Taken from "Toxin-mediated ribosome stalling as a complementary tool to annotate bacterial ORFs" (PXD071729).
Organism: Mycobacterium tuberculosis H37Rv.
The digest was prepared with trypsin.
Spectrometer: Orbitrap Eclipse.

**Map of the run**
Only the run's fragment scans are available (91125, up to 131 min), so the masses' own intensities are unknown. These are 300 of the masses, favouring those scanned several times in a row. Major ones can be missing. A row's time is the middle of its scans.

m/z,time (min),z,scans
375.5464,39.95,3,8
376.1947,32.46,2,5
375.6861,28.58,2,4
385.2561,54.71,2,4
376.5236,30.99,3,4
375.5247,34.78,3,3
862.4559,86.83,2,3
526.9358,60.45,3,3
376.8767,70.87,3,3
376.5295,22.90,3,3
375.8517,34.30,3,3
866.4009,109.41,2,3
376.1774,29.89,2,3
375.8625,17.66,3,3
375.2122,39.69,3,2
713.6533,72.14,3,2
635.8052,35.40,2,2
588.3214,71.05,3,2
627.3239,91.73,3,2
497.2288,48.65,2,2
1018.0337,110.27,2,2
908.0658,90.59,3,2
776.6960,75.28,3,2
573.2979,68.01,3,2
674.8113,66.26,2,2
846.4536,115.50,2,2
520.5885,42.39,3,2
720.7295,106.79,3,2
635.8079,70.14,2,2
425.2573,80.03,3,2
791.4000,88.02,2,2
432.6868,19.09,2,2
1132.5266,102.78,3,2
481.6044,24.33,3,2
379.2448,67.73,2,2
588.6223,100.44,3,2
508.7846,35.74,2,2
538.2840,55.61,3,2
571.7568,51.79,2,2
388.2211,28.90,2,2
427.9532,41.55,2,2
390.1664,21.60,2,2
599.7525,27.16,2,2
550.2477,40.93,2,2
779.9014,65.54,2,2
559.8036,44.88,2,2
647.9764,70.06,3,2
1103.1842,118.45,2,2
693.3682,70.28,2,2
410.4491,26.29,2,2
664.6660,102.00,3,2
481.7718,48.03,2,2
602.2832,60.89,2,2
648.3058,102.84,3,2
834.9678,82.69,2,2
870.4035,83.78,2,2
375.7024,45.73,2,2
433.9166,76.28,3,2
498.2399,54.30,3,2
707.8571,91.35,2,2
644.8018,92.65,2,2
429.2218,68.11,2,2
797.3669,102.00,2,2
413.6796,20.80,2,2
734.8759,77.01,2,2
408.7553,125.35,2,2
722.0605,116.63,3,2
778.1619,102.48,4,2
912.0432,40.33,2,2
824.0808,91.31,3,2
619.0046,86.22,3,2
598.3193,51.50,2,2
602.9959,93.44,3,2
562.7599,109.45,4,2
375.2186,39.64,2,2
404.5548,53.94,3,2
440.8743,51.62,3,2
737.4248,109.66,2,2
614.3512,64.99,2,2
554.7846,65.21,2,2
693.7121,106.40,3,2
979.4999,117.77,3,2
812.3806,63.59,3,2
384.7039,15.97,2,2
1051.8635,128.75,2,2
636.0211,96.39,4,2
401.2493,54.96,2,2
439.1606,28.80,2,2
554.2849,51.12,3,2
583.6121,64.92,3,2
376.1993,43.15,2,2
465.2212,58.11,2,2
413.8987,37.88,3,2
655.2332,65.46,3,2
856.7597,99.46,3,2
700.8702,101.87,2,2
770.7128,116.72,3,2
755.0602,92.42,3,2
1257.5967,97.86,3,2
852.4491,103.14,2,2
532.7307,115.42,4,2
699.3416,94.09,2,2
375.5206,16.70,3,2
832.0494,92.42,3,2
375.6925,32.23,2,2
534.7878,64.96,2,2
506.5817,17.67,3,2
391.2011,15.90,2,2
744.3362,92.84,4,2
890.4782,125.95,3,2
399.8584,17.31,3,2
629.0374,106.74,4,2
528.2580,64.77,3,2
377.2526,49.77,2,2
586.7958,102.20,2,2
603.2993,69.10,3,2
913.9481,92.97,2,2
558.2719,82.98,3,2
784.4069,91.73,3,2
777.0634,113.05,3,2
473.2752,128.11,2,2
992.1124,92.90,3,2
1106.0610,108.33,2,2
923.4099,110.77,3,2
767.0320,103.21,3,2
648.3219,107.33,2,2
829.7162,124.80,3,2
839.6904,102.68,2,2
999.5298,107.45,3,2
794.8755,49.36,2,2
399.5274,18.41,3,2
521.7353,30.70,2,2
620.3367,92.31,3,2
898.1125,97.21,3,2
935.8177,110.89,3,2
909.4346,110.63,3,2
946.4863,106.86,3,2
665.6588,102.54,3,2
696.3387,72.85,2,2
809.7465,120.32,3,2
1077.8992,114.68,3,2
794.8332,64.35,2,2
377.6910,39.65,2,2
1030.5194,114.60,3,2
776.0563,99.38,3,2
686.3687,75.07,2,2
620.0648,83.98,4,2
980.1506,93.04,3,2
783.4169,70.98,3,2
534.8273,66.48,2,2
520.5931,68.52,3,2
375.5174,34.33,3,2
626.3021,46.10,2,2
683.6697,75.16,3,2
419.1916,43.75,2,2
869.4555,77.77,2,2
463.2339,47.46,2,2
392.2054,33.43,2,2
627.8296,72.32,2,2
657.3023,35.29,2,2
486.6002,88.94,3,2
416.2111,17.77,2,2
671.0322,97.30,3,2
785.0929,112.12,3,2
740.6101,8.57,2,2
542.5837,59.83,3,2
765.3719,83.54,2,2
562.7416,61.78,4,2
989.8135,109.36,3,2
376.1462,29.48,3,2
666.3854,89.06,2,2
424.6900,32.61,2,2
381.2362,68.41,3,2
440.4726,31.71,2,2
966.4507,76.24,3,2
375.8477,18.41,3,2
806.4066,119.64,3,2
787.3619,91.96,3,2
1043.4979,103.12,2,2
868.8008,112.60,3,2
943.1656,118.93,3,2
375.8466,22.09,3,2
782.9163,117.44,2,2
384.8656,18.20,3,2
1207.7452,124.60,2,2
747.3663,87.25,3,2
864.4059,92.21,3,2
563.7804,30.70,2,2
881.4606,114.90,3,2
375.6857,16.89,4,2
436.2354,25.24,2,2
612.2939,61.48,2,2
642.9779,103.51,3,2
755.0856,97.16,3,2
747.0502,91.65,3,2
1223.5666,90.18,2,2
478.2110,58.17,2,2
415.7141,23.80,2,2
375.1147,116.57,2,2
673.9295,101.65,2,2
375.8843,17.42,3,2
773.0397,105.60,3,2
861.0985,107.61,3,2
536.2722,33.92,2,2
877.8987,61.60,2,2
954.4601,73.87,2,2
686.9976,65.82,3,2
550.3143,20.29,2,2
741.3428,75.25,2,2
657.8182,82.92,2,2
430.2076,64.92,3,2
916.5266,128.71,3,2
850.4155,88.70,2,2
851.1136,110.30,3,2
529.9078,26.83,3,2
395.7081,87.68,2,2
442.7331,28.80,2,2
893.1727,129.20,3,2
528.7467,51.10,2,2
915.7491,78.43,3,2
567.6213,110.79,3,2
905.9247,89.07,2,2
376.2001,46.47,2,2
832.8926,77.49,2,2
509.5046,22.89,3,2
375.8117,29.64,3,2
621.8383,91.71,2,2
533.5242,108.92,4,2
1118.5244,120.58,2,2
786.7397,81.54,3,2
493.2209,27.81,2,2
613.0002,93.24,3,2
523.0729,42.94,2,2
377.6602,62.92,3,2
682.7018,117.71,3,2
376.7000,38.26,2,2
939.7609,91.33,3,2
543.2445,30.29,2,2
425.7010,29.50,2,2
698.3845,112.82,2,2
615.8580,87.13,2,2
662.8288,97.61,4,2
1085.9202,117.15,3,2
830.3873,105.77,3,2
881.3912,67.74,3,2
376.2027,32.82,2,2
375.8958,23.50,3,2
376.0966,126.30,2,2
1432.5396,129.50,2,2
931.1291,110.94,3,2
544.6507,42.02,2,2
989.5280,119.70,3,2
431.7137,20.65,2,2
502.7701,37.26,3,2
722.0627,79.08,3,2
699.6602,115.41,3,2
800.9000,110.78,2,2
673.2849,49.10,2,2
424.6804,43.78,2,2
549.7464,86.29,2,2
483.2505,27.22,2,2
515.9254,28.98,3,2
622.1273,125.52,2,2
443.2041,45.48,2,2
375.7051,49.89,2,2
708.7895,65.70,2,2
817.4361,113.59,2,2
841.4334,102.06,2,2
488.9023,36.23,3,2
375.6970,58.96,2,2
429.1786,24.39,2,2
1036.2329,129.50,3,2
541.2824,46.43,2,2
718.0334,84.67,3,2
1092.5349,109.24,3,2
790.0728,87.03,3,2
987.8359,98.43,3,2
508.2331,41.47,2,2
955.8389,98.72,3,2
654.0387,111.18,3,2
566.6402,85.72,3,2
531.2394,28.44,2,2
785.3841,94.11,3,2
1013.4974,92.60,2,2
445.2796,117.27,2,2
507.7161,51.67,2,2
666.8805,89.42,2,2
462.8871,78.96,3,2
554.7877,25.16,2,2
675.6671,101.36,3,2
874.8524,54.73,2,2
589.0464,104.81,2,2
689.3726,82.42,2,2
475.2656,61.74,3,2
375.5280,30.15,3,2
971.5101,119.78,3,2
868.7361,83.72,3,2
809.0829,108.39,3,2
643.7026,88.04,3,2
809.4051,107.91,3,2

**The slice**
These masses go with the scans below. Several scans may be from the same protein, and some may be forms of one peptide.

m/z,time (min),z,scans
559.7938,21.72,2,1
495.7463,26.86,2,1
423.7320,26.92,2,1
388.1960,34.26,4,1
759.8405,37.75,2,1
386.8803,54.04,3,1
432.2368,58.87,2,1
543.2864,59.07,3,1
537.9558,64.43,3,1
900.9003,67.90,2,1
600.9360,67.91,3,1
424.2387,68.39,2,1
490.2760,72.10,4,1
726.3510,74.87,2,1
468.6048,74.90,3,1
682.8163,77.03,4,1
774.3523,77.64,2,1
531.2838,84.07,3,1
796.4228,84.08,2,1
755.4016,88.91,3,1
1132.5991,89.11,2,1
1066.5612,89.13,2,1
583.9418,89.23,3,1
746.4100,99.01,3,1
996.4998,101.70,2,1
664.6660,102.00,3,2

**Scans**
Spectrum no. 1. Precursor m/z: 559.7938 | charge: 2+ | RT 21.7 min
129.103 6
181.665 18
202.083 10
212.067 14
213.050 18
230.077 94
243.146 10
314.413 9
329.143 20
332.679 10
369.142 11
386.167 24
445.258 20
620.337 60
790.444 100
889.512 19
Peaks accounted for:
620.337 y6
790.444 y8
889.512 y9
445.258 y9(2+)
230.077 b2
329.143 b3
386.167 b4
129.103 y1-H2O
212.067 b2-H2O
213.050 b2-NH3
369.142 b4-NH3
202.083 a2
243.146 internal-NK
Sequences that fit:
1. DNVGIGSSNKK (prob. 0.90)

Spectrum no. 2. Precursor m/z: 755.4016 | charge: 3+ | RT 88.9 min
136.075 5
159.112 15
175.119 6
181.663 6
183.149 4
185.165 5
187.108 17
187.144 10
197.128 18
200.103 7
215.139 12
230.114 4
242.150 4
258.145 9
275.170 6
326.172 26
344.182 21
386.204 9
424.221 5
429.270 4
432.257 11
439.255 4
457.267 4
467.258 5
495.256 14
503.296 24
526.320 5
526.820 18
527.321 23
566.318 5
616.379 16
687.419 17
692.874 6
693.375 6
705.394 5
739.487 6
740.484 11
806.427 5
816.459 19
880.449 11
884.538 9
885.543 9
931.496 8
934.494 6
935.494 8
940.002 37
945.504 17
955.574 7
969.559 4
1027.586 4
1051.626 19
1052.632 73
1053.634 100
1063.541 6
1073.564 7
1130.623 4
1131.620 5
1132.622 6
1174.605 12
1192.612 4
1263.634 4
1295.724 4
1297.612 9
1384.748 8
Peaks accounted for:
175.119 y1
432.257 y4
503.296 y5
616.379 y6
687.419 y7
816.459 y8
945.504 y9
1073.564 y10
1174.605 y11
1384.748 y13
692.874 y13(2+)
940.002 y18(2+)
187.108 b2
258.145 b3
386.204 b4
880.449 b9
931.496 y18-NH3(2+)
159.112 a2
424.221 internal-QPPT
495.256 internal-PPTQA
693.375 y13(2+) 13C
Sequences that fit:
1. SVAQPPTQAPLTQEEAIASLGR (prob. 0.99)
Looks chimeric with: LTELPAGSPVAVVVR (2+, m/z 754.45): b2 215.139, b3 344.182, b4 457.267, y7 739.487, y11 1051.626

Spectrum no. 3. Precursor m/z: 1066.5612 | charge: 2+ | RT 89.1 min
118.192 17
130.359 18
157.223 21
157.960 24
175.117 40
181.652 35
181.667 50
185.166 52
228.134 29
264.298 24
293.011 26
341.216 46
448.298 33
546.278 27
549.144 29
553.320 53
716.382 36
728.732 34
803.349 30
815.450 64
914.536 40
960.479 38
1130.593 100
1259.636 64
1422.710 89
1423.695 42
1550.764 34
Peaks accounted for:
175.117 y1
553.320 y4
716.382 y5
815.450 y6
914.536 y7
1130.593 y9
1259.636 y10
1422.710 y11
1550.764 y12
960.479 y17(2+)
341.216 b4
185.166 a2
228.134 internal-VAG
Sequences that fit:
1. LVAGVAAQYESEVVYHQIR (prob. 0.99)

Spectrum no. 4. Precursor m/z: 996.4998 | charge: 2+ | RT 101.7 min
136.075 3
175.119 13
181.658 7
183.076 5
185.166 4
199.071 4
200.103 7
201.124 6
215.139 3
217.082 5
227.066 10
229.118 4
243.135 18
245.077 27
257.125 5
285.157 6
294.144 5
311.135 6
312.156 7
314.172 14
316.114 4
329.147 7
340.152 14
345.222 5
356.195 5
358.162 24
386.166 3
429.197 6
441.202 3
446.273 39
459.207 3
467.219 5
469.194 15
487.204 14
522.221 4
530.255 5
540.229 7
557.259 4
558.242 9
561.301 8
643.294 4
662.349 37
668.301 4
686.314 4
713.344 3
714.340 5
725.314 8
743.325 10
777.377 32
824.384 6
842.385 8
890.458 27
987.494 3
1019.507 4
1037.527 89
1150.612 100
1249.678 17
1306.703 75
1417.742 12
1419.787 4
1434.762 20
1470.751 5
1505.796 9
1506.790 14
Peaks accounted for:
175.119 y1
345.222 y3
446.273 y4
561.301 y5
662.349 y6
777.377 y7
890.458 y8
1037.527 y9
1150.612 y10
1249.678 y11
1306.703 y12
1434.762 y13
1505.796 y14
245.077 b2
358.162 b3
487.204 b4
558.242 b5
743.325 b7
842.385 b8
1417.742 y13-NH3
227.066 b2-H2O
340.152 b3-H2O
469.194 b4-H2O
540.229 b5-H2O
725.314 b7-H2O
824.384 b8-H2O
217.082 a2
459.207 a4
987.494 parent-H2O(2+)
200.103 internal-AQ
201.124 internal-DL-CO
215.139 internal-LE-CO
229.118 internal-DL
243.135 internal-LE
257.125 internal-AQG
285.157 internal-QGV
311.135 internal-EAQ-H2O
314.172 internal-LEA
329.147 internal-EAQ
356.195 internal-AQGV
386.166 internal-EAQG
429.197 internal-DLEA
1506.790 y14 13C
Sequences that fit:
1. EDLEAQGVIFLDTDTGLR (prob. 0.99)

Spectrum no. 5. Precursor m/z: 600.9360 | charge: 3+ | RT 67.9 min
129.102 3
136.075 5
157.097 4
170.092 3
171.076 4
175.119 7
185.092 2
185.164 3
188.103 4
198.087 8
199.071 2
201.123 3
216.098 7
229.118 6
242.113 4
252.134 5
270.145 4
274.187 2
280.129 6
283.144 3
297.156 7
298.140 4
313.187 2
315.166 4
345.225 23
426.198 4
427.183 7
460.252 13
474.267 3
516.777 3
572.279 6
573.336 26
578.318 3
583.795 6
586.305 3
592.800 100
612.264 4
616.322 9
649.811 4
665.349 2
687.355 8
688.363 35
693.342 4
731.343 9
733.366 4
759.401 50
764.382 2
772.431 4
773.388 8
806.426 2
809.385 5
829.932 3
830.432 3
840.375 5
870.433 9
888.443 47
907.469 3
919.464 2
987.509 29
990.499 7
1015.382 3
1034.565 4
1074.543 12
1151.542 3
Peaks accounted for:
175.119 y1
616.322 y6
687.355 y7
1015.382 b9
136.075 Imm-Y
Sequences that fit:
1. YGYGWADSDVAGANAQR (prob. 0.90)
Looks chimeric with: SPGVYFDETIDKSTDK (3+, m/z 601.29): b2 185.092, b3 242.113, y5 578.318, y6 693.342, y7 806.426, y8 907.469, y10 1151.542

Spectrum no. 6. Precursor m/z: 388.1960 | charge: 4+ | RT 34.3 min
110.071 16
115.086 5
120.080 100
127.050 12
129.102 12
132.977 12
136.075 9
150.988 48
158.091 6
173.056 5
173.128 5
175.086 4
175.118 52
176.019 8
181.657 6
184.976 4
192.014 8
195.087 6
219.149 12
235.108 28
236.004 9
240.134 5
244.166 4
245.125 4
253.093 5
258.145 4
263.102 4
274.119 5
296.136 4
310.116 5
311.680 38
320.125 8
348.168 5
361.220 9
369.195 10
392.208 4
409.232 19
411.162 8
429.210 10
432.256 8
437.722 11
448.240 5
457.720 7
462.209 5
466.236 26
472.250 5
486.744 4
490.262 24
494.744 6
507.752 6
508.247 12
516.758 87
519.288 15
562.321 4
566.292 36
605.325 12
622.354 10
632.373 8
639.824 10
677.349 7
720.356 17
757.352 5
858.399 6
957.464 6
Peaks accounted for:
175.118 y1
409.232 y3
622.354 y5
311.680 y5(2+)
369.195 y6(2+)
437.722 y7(2+)
466.236 y8(2+)
516.758 y9(2+)
566.292 y10(2+)
639.824 y11(2+)
158.091 y1-NH3
392.208 y3-NH3
605.325 y5-NH3
720.356 y6-NH3
429.210 y7-NH3(2+)
457.720 y8-NH3(2+)
507.752 y9-H2O(2+)
508.247 y9-NH3(2+)
129.102 a2
173.056 internal-GD
195.087 internal-GH
235.108 internal-DF-CO
240.134 internal-VTG-H2O
253.093 internal-HD
258.145 internal-VTG
263.102 internal-DF
296.136 internal-TGH
310.116 internal-GHD
320.125 internal-GDF
411.162 internal-TGHD
448.240 internal-GRPH
110.071 Imm-H
120.080 Imm-F
Sequences that fit:
1. VGDFVTGHDGRPHR (prob. 0.99)
Looks chimeric with: AALSAVSR (2+, m/z 387.73): y3 361.220, y4 432.256, y5 519.288, y6 632.373

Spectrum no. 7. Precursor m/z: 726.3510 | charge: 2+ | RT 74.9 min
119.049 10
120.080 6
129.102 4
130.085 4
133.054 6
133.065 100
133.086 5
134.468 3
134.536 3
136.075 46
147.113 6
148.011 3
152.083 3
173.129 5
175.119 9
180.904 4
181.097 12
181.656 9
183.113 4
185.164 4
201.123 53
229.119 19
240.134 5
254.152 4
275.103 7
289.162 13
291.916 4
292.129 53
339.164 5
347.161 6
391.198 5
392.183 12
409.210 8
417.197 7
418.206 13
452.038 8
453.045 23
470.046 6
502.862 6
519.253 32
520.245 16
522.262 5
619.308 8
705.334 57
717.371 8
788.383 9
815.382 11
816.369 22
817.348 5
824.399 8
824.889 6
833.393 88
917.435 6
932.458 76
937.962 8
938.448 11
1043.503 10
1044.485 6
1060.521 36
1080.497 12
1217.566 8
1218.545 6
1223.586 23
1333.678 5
Peaks accounted for:
175.119 y1
289.162 y3
418.206 y4
519.253 y5
705.334 y6
833.393 y7
417.197 y7(2+)
932.458 y8
1060.521 y9
1223.586 y10
229.119 b2
392.183 b3
520.245 b4
619.308 b5
815.382 y7-H2O
816.369 y7-NH3
1043.503 y9-NH3
201.123 a2
292.129 internal-YQ
391.198 internal-YQV
136.075 Imm-Y
Sequences that fit:
1. DIYQVQWTEGGR (prob. 0.99)

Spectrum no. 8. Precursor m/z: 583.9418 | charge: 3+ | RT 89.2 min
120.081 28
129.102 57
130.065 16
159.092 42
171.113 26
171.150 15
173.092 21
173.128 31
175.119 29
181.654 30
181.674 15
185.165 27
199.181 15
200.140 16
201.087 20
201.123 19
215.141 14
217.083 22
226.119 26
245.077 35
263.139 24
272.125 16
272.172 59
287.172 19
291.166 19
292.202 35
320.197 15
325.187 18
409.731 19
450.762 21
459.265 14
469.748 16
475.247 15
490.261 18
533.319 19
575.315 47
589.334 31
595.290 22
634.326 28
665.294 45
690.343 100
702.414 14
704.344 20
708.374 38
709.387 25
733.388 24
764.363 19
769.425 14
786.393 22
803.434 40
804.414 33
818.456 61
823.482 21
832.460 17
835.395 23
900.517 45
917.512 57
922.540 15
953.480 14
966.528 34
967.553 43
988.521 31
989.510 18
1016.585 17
Peaks accounted for:
291.166 y3
575.315 y6
690.343 y7
803.434 y8
989.510 y9
201.087 b2
272.125 b3
129.102 y1-H2O
786.393 y8-NH3
173.092 a2
159.092 Imm-W
Sequences that fit:
1. AEAGATMEWIDGNIGSK (prob. 0.90)

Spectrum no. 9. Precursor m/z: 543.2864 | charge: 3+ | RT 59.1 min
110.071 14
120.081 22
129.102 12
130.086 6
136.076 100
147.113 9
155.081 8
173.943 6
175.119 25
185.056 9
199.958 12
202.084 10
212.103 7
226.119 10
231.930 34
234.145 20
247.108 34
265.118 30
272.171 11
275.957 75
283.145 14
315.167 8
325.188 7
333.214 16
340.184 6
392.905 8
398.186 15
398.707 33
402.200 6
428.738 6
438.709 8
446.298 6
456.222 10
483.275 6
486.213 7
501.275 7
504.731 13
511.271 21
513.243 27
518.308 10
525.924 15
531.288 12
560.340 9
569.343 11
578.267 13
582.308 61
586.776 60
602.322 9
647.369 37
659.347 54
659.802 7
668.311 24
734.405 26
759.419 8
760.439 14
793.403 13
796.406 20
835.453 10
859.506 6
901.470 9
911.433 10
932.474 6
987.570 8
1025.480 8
Peaks accounted for:
147.113 y1
234.145 y2
333.214 y3
446.298 y4
560.340 y5
647.369 y6
734.405 y7
835.453 y8
398.186 b3
511.271 b4
582.308 b5
340.184 b6(2+)
793.403 b7
129.102 y1-H2O
130.086 y1-NH3
932.474 y9-NH3
518.308 b5-CH4SO
483.275 a4
315.167 internal-SNI
402.200 internal-SSNI
110.071 Imm-H
Sequences that fit:
1. M[+15.9949]LHLAPNTSSNIVSK (prob. 0.99)
Looks chimeric with: EYYFNDHGAQIDR (3+, m/z 543.24): y1 175.119, y4 531.288, y5 602.322, y6 659.347, y7 796.406, y8 911.433, y9 1025.480

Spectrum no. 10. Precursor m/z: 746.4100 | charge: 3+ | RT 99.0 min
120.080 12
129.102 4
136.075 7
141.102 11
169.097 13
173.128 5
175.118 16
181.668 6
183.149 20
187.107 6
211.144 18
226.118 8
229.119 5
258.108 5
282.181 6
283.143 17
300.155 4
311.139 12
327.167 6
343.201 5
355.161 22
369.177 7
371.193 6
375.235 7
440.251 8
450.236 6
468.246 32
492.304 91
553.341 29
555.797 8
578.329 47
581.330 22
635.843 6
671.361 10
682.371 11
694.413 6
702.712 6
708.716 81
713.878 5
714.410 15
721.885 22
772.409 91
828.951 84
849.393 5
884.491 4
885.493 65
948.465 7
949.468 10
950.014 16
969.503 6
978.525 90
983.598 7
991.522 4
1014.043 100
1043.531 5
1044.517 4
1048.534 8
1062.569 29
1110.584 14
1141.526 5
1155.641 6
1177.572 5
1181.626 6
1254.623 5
Peaks accounted for:
175.118 y1
375.235 y3
714.410 y6
983.598 y8
492.304 y8(2+)
1155.641 y10
578.329 y10(2+)
635.843 y11(2+)
671.361 y12(2+)
721.885 y13(2+)
772.409 y14(2+)
828.951 y15(2+)
885.493 y16(2+)
950.014 y17(2+)
978.525 y18(2+)
1014.043 y19(2+)
1062.569 y20(2+)
708.716 y20(3+)
211.144 b2
282.181 b3
468.246 b5
581.330 b6
694.413 b7
1254.623 b13
450.236 b5-H2O
183.149 a2
440.251 a5
141.102 internal-PA-CO
169.097 internal-PA
226.118 internal-PAG
229.119 internal-DL
258.108 internal-AGE
300.155 internal-GEL
355.161 internal-PAGE
371.193 internal-AGEL
Sequences that fit:
1. LPAGELITTADGDLRPIESIR (prob. 0.99)

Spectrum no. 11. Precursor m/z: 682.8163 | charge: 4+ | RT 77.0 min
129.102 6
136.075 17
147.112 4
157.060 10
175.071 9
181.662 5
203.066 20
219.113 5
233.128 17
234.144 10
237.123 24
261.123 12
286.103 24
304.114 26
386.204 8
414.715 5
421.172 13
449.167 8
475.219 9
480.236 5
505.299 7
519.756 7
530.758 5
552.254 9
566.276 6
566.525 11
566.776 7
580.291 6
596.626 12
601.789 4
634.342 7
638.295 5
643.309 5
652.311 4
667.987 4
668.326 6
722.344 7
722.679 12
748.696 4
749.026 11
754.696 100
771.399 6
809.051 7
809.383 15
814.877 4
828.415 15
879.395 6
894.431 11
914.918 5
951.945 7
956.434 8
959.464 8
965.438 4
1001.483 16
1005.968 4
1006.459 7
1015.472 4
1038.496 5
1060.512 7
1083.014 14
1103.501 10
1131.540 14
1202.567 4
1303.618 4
Peaks accounted for:
147.112 y1
234.144 y2
505.299 y5
634.342 y6
771.399 y7
386.204 y7(2+)
828.415 y8
414.715 y8(2+)
959.464 y9
480.236 y9(2+)
1060.512 y10
530.758 y10(2+)
580.291 y11(2+)
894.431 y16(2+)
596.626 y16(3+)
951.945 y17(2+)
1001.483 y18(2+)
667.987 y18(3+)
1083.014 y19(2+)
722.344 y19(3+)
1131.540 y20(2+)
754.696 y20(3+)
809.051 y21(3+)
203.066 b2
304.114 b3
129.102 y1-H2O
286.103 b3-H2O
449.167 b4-H2O
175.071 a2
233.128 internal-YP-CO
261.123 internal-YP
475.219 internal-PYVD
136.075 Imm-Y
668.326 y18(3+) 13C
722.679 y19(3+) 13C
809.383 y21(3+) 13C
Sequences that fit:
1. SDTYPYVDIREDDVTMGHEATVSK (prob. 0.99)

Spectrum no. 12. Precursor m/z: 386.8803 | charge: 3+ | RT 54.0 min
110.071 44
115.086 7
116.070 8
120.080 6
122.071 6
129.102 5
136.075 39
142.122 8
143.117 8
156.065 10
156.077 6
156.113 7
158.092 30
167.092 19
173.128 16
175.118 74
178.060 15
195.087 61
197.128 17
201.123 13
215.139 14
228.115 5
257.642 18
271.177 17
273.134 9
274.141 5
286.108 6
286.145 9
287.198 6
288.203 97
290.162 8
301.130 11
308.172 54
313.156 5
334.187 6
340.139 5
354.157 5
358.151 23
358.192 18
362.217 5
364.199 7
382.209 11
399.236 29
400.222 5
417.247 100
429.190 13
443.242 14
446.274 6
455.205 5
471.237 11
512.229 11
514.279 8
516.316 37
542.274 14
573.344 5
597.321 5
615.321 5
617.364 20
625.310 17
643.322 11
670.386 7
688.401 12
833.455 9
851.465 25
Peaks accounted for:
175.118 y1
288.203 y2
417.247 y3
516.316 y4
617.364 y5
688.401 y6
851.465 y7
308.172 b3
471.237 b4
542.274 b5
643.322 b6
158.092 y1-NH3
271.177 y2-NH3
399.236 y3-H2O
400.222 y3-NH3
670.386 y6-H2O
833.455 y7-H2O
290.162 b3-H2O
625.310 b6-H2O
313.156 b6-H2O(2+)
143.117 a2
443.242 a4
514.279 a5
167.092 internal-GH-CO
173.128 internal-TV-CO
195.087 internal-GH
201.123 internal-TV
273.134 internal-HY-CO
301.130 internal-HY
358.151 internal-GHY
429.190 internal-GHYA
110.071 Imm-H
136.075 Imm-Y
Sequences that fit:
1. LGHYATVELR (prob. 0.99)

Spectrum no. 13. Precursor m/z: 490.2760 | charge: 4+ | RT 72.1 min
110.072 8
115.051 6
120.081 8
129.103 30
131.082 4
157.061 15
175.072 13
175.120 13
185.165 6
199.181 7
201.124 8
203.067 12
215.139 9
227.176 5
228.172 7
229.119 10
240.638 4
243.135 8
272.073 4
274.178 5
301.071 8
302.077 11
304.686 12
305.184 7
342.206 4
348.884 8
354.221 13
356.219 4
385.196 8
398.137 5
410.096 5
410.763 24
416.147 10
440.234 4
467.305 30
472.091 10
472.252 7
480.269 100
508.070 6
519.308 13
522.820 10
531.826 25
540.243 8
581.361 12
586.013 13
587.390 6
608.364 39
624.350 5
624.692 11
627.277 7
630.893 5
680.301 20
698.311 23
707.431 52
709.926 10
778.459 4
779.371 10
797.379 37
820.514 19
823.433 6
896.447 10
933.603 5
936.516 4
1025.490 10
Peaks accounted for:
175.120 y1
480.269 y4
240.638 y4(2+)
608.364 y5
304.686 y5(2+)
707.431 y6
354.221 y6(2+)
820.514 y7
410.763 y7(2+)
274.178 y7(3+)
933.603 y8
467.305 y8(2+)
531.826 y9(2+)
581.361 y10(2+)
630.893 y11(2+)
709.926 y13(2+)
778.459 y14(2+)
519.308 y14(3+)
586.013 y16(3+)
624.350 y17(3+)
203.067 b2
540.243 b5
627.277 b6
698.311 b7
797.379 b8
896.447 b9
1025.490 b10
522.820 y9-H2O(2+)
680.301 b7-H2O
779.371 b8-H2O
175.072 a2
199.181 internal-II-CO
201.124 internal-SL
215.139 internal-EI-CO
227.176 internal-II
228.172 internal-VK
229.119 internal-VE
243.135 internal-EI
342.206 internal-VEI
356.219 internal-EII
110.072 Imm-H
Sequences that fit:
1. SDSLHSAVVEIIVKPHAR (prob. 0.99)

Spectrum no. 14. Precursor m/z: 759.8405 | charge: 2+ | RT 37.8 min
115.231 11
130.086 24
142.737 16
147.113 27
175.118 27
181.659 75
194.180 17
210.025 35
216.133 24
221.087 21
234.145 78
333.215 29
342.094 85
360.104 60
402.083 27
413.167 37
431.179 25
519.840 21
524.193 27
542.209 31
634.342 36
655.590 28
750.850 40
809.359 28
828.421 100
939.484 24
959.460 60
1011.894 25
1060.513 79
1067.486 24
Compared with scan 11, this peptide measures about 1209.57 Da lighter. The peaks in common include that scan's y1, y2, y6, y8, y9 and y10.
Peaks accounted for:
147.113 y1
234.145 y2
333.215 y3
634.342 y6
828.421 y8
959.460 y9
1060.513 y10
360.104 b3
130.086 y1-NH3
216.133 y2-H2O
342.094 b3-H2O
542.209 b5-H2O
431.179 internal-DDVT
Sequences that fit:
1. EDDVTMGHEATVSK (prob. 0.99)

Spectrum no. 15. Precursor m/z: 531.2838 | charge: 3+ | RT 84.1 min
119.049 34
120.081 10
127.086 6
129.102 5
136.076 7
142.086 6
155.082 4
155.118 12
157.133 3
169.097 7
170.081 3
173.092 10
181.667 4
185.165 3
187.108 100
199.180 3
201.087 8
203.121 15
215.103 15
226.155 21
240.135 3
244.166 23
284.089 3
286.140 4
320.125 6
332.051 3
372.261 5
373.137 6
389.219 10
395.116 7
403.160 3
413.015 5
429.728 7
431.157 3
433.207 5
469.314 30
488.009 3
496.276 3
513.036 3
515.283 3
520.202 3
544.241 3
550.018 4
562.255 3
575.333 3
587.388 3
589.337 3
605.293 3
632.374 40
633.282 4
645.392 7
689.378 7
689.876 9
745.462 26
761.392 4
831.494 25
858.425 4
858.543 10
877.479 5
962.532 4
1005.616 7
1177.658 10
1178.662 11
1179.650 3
Peaks accounted for:
244.166 y2
372.261 y3
469.314 y4
632.374 y5
745.462 y6
858.543 y7
1005.616 y8
1177.658 y10
589.337 y10(2+)
689.378 y12(2+)
215.103 b2
286.140 b3
129.102 y1-H2O
226.155 y2-H2O
187.108 a2
173.092 internal-AE-CO
201.087 internal-AE
320.125 internal-GDF
373.137 internal-AEGD
389.219 internal-YPK
433.207 internal-GDFL
120.081 Imm-F
136.076 Imm-Y
689.876 y12(2+) 13C
1178.662 y10 13C
Sequences that fit:
1. DVAEGDFLIYPKPK (prob. 0.99)

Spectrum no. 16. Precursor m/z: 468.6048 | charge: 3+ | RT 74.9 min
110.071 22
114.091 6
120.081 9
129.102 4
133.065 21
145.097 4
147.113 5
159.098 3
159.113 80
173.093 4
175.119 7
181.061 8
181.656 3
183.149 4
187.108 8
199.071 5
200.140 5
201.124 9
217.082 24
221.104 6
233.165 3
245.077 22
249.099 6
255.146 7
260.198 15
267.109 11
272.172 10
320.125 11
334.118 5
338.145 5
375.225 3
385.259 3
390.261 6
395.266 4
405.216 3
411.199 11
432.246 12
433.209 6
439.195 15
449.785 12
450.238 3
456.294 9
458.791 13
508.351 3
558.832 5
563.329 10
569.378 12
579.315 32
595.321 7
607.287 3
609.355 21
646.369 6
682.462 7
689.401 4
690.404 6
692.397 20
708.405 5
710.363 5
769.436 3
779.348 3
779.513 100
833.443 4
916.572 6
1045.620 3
Peaks accounted for:
175.119 y1
272.172 y2
385.259 y3
456.294 y4
569.378 y5
682.462 y6
779.513 y7
390.261 y7(2+)
916.572 y8
458.791 y8(2+)
1045.620 y9
558.832 y10(2+)
609.355 y11(2+)
187.108 b2
255.146 y2-NH3
607.287 b6-H2O
159.113 a2
145.097 internal-TA-CO
173.093 internal-TA
201.124 internal-VT
249.099 internal-EH-H2O
267.109 internal-EH
338.145 internal-AEH
395.266 internal-PLLA
439.195 internal-TAEH
508.351 internal-PLLAI
110.071 Imm-H
Sequences that fit:
1. SVTAEHPLLAIPR (prob. 0.99)

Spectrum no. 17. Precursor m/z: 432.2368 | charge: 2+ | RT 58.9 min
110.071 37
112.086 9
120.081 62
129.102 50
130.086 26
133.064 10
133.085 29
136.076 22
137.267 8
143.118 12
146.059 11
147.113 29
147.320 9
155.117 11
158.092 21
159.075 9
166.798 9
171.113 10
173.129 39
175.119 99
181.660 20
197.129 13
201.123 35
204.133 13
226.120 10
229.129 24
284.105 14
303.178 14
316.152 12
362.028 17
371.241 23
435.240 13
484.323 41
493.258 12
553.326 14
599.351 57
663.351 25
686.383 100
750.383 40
Peaks accounted for:
175.119 y1
435.240 y3
663.351 y5
750.383 y6
201.123 b2
316.152 b3
158.092 y1-NH3
371.241 y3-CH4SO
484.323 y4-CH4SO
599.351 y5-CH4SO
686.383 y6-CH4SO
173.129 a2
112.086 Imm-R-NH3
Sequences that fit:
1. LSDLLM[+15.9949]R (prob. 0.99)

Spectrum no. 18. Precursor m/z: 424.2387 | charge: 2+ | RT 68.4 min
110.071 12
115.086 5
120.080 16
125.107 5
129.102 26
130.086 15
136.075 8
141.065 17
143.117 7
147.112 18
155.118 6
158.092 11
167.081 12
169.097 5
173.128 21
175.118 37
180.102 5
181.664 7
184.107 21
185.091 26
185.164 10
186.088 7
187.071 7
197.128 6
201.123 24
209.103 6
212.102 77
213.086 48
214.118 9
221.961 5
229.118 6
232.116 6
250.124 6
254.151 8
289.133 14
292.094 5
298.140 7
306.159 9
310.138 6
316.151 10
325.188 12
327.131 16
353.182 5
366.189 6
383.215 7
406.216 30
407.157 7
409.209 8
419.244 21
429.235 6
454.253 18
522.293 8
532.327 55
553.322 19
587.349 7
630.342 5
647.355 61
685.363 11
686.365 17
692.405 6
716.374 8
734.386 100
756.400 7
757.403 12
Compared with scan 17, this peptide measures about 16.00 Da lighter. Recurring here: scan 17's b2, b3 and y1. Moved by the same mass: that scan's y3 to 419.244, y5 to 647.355, y6 to 734.386.
Peaks accounted for:
175.118 y1
306.159 y2
419.244 y3
532.327 y4
647.355 y5
734.386 y6
201.123 b2
316.151 b3
429.235 b4
158.092 y1-NH3
289.133 y2-NH3
716.374 y6-H2O
298.140 b3-H2O
173.128 a2
Sequences that fit:
1. LSDLLMR (prob. 0.99)

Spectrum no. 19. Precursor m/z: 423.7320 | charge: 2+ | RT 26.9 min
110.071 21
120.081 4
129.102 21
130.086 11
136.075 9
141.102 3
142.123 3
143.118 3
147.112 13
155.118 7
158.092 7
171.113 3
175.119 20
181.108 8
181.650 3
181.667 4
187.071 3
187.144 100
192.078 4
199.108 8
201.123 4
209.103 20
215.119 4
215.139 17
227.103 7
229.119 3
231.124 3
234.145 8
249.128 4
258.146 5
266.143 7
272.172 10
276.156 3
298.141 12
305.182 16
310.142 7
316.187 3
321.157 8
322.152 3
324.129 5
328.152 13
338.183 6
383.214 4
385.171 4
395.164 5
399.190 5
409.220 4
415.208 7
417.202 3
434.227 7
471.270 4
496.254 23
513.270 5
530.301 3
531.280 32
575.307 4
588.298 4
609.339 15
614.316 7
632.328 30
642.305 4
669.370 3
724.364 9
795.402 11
Peaks accounted for:
147.112 y1
234.145 y2
305.182 y3
434.227 y4
531.280 y5
266.143 y5(2+)
632.328 y6
215.139 b2
316.187 b3
129.102 y1-H2O
130.086 y1-NH3
417.202 y4-NH3
209.103 y4-NH3(2+)
513.270 y5-H2O
614.316 y6-H2O
187.144 a2
171.113 internal-TP-CO
199.108 internal-TP
227.103 internal-PE
298.141 internal-PEA
310.142 internal-TPE-H2O
328.152 internal-TPE
385.171 internal-PEAS
399.190 internal-TPEA
Sequences that fit:
1. TLTPEASK (prob. 0.99)
Looks chimeric with: KHAHADLSAYR (3+, m/z 423.55): y1 175.119, y2 338.183, y3 409.220, y4 496.254, y5 609.339, y6 724.364, y7 795.402

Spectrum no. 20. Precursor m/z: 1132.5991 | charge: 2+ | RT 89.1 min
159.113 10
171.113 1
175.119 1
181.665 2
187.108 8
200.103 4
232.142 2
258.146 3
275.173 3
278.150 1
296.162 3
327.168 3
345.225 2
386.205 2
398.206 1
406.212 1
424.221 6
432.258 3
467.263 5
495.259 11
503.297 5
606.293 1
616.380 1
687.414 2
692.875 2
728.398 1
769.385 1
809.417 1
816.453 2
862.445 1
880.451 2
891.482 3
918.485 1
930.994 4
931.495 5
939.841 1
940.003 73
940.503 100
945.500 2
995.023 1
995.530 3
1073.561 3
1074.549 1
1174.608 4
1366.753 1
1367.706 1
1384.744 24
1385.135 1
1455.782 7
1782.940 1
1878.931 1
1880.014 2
The same neutral mass as scan 2, in a different charge state and at about the same time. Shared peaks include scan 2's y7, y8, y9, y10, y11, y13, y13(2+) and y18(2+).
Peaks accounted for:
175.119 y1
232.142 y2
345.225 y3
432.258 y4
503.297 y5
616.380 y6
687.414 y7
816.453 y8
945.500 y9
1073.561 y10
1174.608 y11
1384.744 y13
692.875 y13(2+)
1455.782 y14
728.398 y14(2+)
891.482 y17(2+)
940.003 y18(2+)
187.108 b2
258.146 b3
386.205 b4
809.417 b8
880.451 b9
1366.753 y13-H2O
1367.706 y13-NH3
930.994 y18-H2O(2+)
931.495 y18-NH3(2+)
995.023 y19-H2O(2+)
995.530 y19-NH3(2+)
862.445 b9-H2O
159.113 a2
171.113 internal-VA
200.103 internal-AQ
278.150 internal-PPT-H2O
296.162 internal-PPT
327.168 internal-PTQ
398.206 internal-PTQA
424.221 internal-QPPT
495.259 internal-PPTQA
940.503 y18(2+) 13C
Sequences that fit:
1. SVAQPPTQAPLTQEEAIASLGR (prob. 0.99)

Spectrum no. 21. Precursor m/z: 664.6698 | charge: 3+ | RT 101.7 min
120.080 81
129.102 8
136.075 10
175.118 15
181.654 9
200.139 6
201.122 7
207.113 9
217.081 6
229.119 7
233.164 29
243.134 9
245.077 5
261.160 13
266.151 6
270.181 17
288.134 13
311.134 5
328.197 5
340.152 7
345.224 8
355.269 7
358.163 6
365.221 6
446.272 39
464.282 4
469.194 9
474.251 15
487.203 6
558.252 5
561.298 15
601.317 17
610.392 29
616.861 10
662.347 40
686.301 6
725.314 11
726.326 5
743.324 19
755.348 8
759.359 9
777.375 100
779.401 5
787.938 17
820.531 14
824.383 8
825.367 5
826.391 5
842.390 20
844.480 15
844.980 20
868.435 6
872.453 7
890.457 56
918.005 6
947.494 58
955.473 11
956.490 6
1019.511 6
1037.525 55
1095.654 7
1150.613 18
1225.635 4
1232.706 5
Same neutral mass as scan 4, at another charge and at about the same time. The peaks in common include scan 4's y3, y4, y5, y6, y7, y8, y9 and y10.
Peaks accounted for:
175.118 y1
345.224 y3
446.272 y4
561.298 y5
662.347 y6
777.375 y7
890.457 y8
1037.525 y9
1150.613 y10
245.077 b2
358.163 b3
487.203 b4
686.301 b6
743.324 b7
842.390 b8
955.473 b9
328.197 y3-NH3
759.359 y7-H2O
872.453 y8-H2O
1019.511 y9-H2O
340.152 b3-H2O
469.194 b4-H2O
725.314 b7-H2O
824.383 b8-H2O
825.367 b8-NH3
217.081 a2
201.122 internal-DL-CO
229.119 internal-DL
233.164 internal-IF-CO
243.134 internal-LE
261.160 internal-IF
270.181 internal-GVI
120.080 Imm-F
Sequences that fit:
1. EDLEAQGVIFLDTDTGLR (prob. 0.99)

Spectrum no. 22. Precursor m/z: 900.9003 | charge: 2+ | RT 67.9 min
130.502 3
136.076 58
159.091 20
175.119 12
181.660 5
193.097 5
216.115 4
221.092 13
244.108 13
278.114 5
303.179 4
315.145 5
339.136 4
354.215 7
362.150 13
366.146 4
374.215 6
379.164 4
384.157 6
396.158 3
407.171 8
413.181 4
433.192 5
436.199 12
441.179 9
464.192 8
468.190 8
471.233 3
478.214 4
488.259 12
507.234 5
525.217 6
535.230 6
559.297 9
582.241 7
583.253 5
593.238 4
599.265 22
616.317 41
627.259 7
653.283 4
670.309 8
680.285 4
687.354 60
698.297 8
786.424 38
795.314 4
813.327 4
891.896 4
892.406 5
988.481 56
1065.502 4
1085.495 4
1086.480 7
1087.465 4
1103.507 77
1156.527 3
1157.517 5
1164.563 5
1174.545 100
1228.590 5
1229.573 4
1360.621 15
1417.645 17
Same neutral mass as scan 5, at another charge and at about the same time. The peaks in common include that scan's y1, y6 and y7.
Peaks accounted for:
175.119 y1
303.179 y2
374.215 y3
488.259 y4
559.297 y5
616.317 y6
687.354 y7
786.424 y8
988.481 y10
1103.507 y11
1174.545 y12
1360.621 y13
1417.645 y14
221.092 b2
384.157 b3
441.179 b4
627.259 b5
698.297 b6
813.327 b7
471.233 y4-NH3
1085.495 y11-H2O
1086.480 y11-NH3
1156.527 y12-H2O
1157.517 y12-NH3
366.146 b3-H2O
680.285 b6-H2O
795.314 b7-H2O
193.097 a2
413.181 a4
599.265 a5
891.896 parent-H2O(2+)
216.115 internal-GW-CO
244.108 internal-GW
278.114 internal-GYG
315.145 internal-GWA
407.171 internal-YGW
464.192 internal-GYGW
136.076 Imm-Y
159.091 Imm-W
Sequences that fit:
1. YGYGWADSDVAGANAQR (prob. 0.99)

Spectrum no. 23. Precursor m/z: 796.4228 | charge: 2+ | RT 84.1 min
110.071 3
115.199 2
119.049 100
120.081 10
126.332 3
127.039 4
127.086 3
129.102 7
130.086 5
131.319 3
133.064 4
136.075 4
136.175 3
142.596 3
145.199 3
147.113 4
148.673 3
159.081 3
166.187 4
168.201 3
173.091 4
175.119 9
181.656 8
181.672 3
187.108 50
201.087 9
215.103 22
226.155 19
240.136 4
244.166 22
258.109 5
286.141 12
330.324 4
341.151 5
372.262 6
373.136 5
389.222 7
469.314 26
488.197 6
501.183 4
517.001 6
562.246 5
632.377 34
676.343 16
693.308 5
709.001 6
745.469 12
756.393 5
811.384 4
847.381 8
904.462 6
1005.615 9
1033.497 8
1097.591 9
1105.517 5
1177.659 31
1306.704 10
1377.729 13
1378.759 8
Same neutral mass as scan 15, at another charge and at about the same time. Recurring here: scan 15's b3, y2, y3, y4, y5, y6, y8 and y10.
Peaks accounted for:
147.113 y1
244.166 y2
372.262 y3
469.314 y4
632.377 y5
745.469 y6
1005.615 y8
1177.659 y10
1306.704 y11
1377.729 y12
215.103 b2
286.141 b3
847.381 b8
129.102 y1-H2O
130.086 y1-NH3
226.155 y2-H2O
1105.517 b10-H2O
187.108 a2
173.091 internal-AE-CO
201.087 internal-AE
258.109 internal-AEG
373.136 internal-AEGD
389.222 internal-YPK
120.081 Imm-F
136.075 Imm-Y
Sequences that fit:
1. DVAEGDFLIYPKPK (prob. 0.99)

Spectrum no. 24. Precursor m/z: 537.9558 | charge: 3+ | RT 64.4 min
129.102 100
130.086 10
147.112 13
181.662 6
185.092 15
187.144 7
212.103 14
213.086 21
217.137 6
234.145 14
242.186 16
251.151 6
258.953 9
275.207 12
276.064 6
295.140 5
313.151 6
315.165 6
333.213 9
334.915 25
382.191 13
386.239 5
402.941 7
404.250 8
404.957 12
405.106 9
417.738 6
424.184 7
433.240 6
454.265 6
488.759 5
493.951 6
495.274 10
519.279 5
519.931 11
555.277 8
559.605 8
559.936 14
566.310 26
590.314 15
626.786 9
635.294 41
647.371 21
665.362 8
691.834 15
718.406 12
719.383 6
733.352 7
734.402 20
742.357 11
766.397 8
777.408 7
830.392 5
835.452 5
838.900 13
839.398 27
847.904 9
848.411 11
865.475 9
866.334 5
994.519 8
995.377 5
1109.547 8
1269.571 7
Relative to scan 9, the neutral mass is about 15.99 Da lighter. The peaks in common include that scan's y1, y2, y3, y6, y7 and y8. Shifted by that mass: scan 9's b3 to 382.191, b4 to 495.274, b5 to 566.310, b7 to 777.408.
Peaks accounted for:
147.112 y1
234.145 y2
333.213 y3
647.371 y6
734.402 y7
835.452 y8
382.191 b3
495.274 b4
566.310 b5
777.408 b7
129.102 y1-H2O
130.086 y1-NH3
217.137 a2
Sequences that fit:
1. MLHLAPNTSSNIVSK (prob. 0.99)

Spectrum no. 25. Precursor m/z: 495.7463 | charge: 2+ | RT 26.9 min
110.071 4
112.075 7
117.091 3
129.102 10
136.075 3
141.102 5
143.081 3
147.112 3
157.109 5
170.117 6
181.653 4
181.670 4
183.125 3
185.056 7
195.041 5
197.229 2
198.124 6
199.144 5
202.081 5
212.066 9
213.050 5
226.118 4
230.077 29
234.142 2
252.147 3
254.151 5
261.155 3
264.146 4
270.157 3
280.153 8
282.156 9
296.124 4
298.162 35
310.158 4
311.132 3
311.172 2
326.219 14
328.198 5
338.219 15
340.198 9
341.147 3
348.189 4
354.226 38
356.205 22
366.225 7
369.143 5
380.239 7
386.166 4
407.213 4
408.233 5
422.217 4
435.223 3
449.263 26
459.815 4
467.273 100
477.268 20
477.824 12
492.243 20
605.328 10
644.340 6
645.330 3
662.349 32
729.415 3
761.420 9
Compared with scan 1, the neutral mass is about 128.10 Da lighter. Shared peaks include that scan's b2 and b4. Moved by the same mass: scan 1's y6 to 492.243 (y5 here), y8 to 662.349 (y7 here), y9 to 761.420 (y8 here).
Peaks accounted for:
147.112 y1
261.155 y2
348.189 y3
435.223 y4
492.243 y5
605.328 y6
662.349 y7
761.420 y8
230.077 b2
386.166 b4
129.102 y1-H2O
644.340 y7-H2O
645.330 y7-NH3
212.066 b2-H2O
213.050 b2-NH3
311.132 b3-H2O
369.143 b4-NH3
202.081 a2
Sequences that fit:
1. DNVGIGSSNK (prob. 0.99)

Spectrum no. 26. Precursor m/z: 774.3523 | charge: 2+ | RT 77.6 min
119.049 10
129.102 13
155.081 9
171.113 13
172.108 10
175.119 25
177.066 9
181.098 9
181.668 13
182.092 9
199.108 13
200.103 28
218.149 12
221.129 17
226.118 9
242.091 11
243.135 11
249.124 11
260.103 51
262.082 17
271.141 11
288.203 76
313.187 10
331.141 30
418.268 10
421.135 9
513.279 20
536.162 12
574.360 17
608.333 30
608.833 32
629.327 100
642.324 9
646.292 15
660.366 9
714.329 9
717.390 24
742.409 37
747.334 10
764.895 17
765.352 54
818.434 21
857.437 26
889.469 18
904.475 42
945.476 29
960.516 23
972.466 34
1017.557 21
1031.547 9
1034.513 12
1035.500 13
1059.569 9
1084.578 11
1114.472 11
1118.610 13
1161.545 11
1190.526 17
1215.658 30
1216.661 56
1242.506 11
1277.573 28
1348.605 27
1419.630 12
Peaks accounted for:
175.119 y1
288.203 y2
629.327 y5
742.409 y6
857.437 y7
972.466 y8
1190.526 y9
1277.573 y10
1348.605 y11
1419.630 y12
200.103 b2
271.141 b3
182.092 b2-H2O
172.108 a2
765.352 parent-H2O(2+)
421.135 internal-SW[+31.9898]D
536.162 internal-SW[+31.9898]DD
Sequences that fit:
1. QAASW[+31.9898]DDLPEDIR (prob. 0.90)

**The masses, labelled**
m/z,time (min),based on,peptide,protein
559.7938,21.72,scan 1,DNVGIGSSNKK,Rv1461
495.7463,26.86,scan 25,DNVGIGSSNK,Rv1461
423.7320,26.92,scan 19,TLTPEASK,Rv1461
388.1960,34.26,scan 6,VGDFVTGHDGRPHR,Rv1461
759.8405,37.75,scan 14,EDDVTMGHEATVSK,Rv1461
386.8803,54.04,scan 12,LGHYATVELR,Rv1461
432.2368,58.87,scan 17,LSDLLM[+15.9949]R,Rv1461
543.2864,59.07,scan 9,M[+15.9949]LHLAPNTSSNIVSK,Rv1461
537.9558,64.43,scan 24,MLHLAPNTSSNIVSK,Rv1461
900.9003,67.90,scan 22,YGYGWADSDVAGANAQR,Rv1461
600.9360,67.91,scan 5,YGYGWADSDVAGANAQR,Rv1461
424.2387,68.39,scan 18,LSDLLMR,Rv1461
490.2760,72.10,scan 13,SDSLHSAVVEIIVKPHAR,Rv1461
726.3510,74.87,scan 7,DIYQVQWTEGGR,Rv1461
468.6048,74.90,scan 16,SVTAEHPLLAIPR,Rv1461
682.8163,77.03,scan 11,SDTYPYVDIREDDVTMGHEATVSK,Rv1461
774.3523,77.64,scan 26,QAASW[+31.9898]DDLPEDIR,Rv1461
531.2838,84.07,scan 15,DVAEGDFLIYPKPK,Rv1461
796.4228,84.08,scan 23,DVAEGDFLIYPKPK,Rv1461
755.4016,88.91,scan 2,SVAQPPTQAPLTQEEAIASLGR,Rv1461
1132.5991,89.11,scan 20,SVAQPPTQAPLTQEEAIASLGR,Rv1461
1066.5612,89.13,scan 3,LVAGVAAQYESEVVYHQIR,Rv1461
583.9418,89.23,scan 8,AEAGATMEWIDGNIGSK,Rv1461
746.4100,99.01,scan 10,LPAGELITTADGDLRPIESIR,Rv1461
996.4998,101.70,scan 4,EDLEAQGVIFLDTDTGLR,Rv1461
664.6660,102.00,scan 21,EDLEAQGVIFLDTDTGLR,Rv1461

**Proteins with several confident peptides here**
- Scans 1, 2, 3, 4, 5, 6, 7, 8, 9, 10, 11, 12, 13, 14, 15, 16, 17, 18, 19, 20, 21, 22, 23, 24, 25 and 26: 20 peptides of Iron-sulfur cluster assembly SufBD family protein Rv1461 (Rv1461, P9WFP7). These scans cover residues 2-48, 109-121, 137-173, 254-288, 314-326, 360-373, 460-477, 526-535, 552-563, 619-636, 659-675, 712-726 and 767-790 of its 846 residues.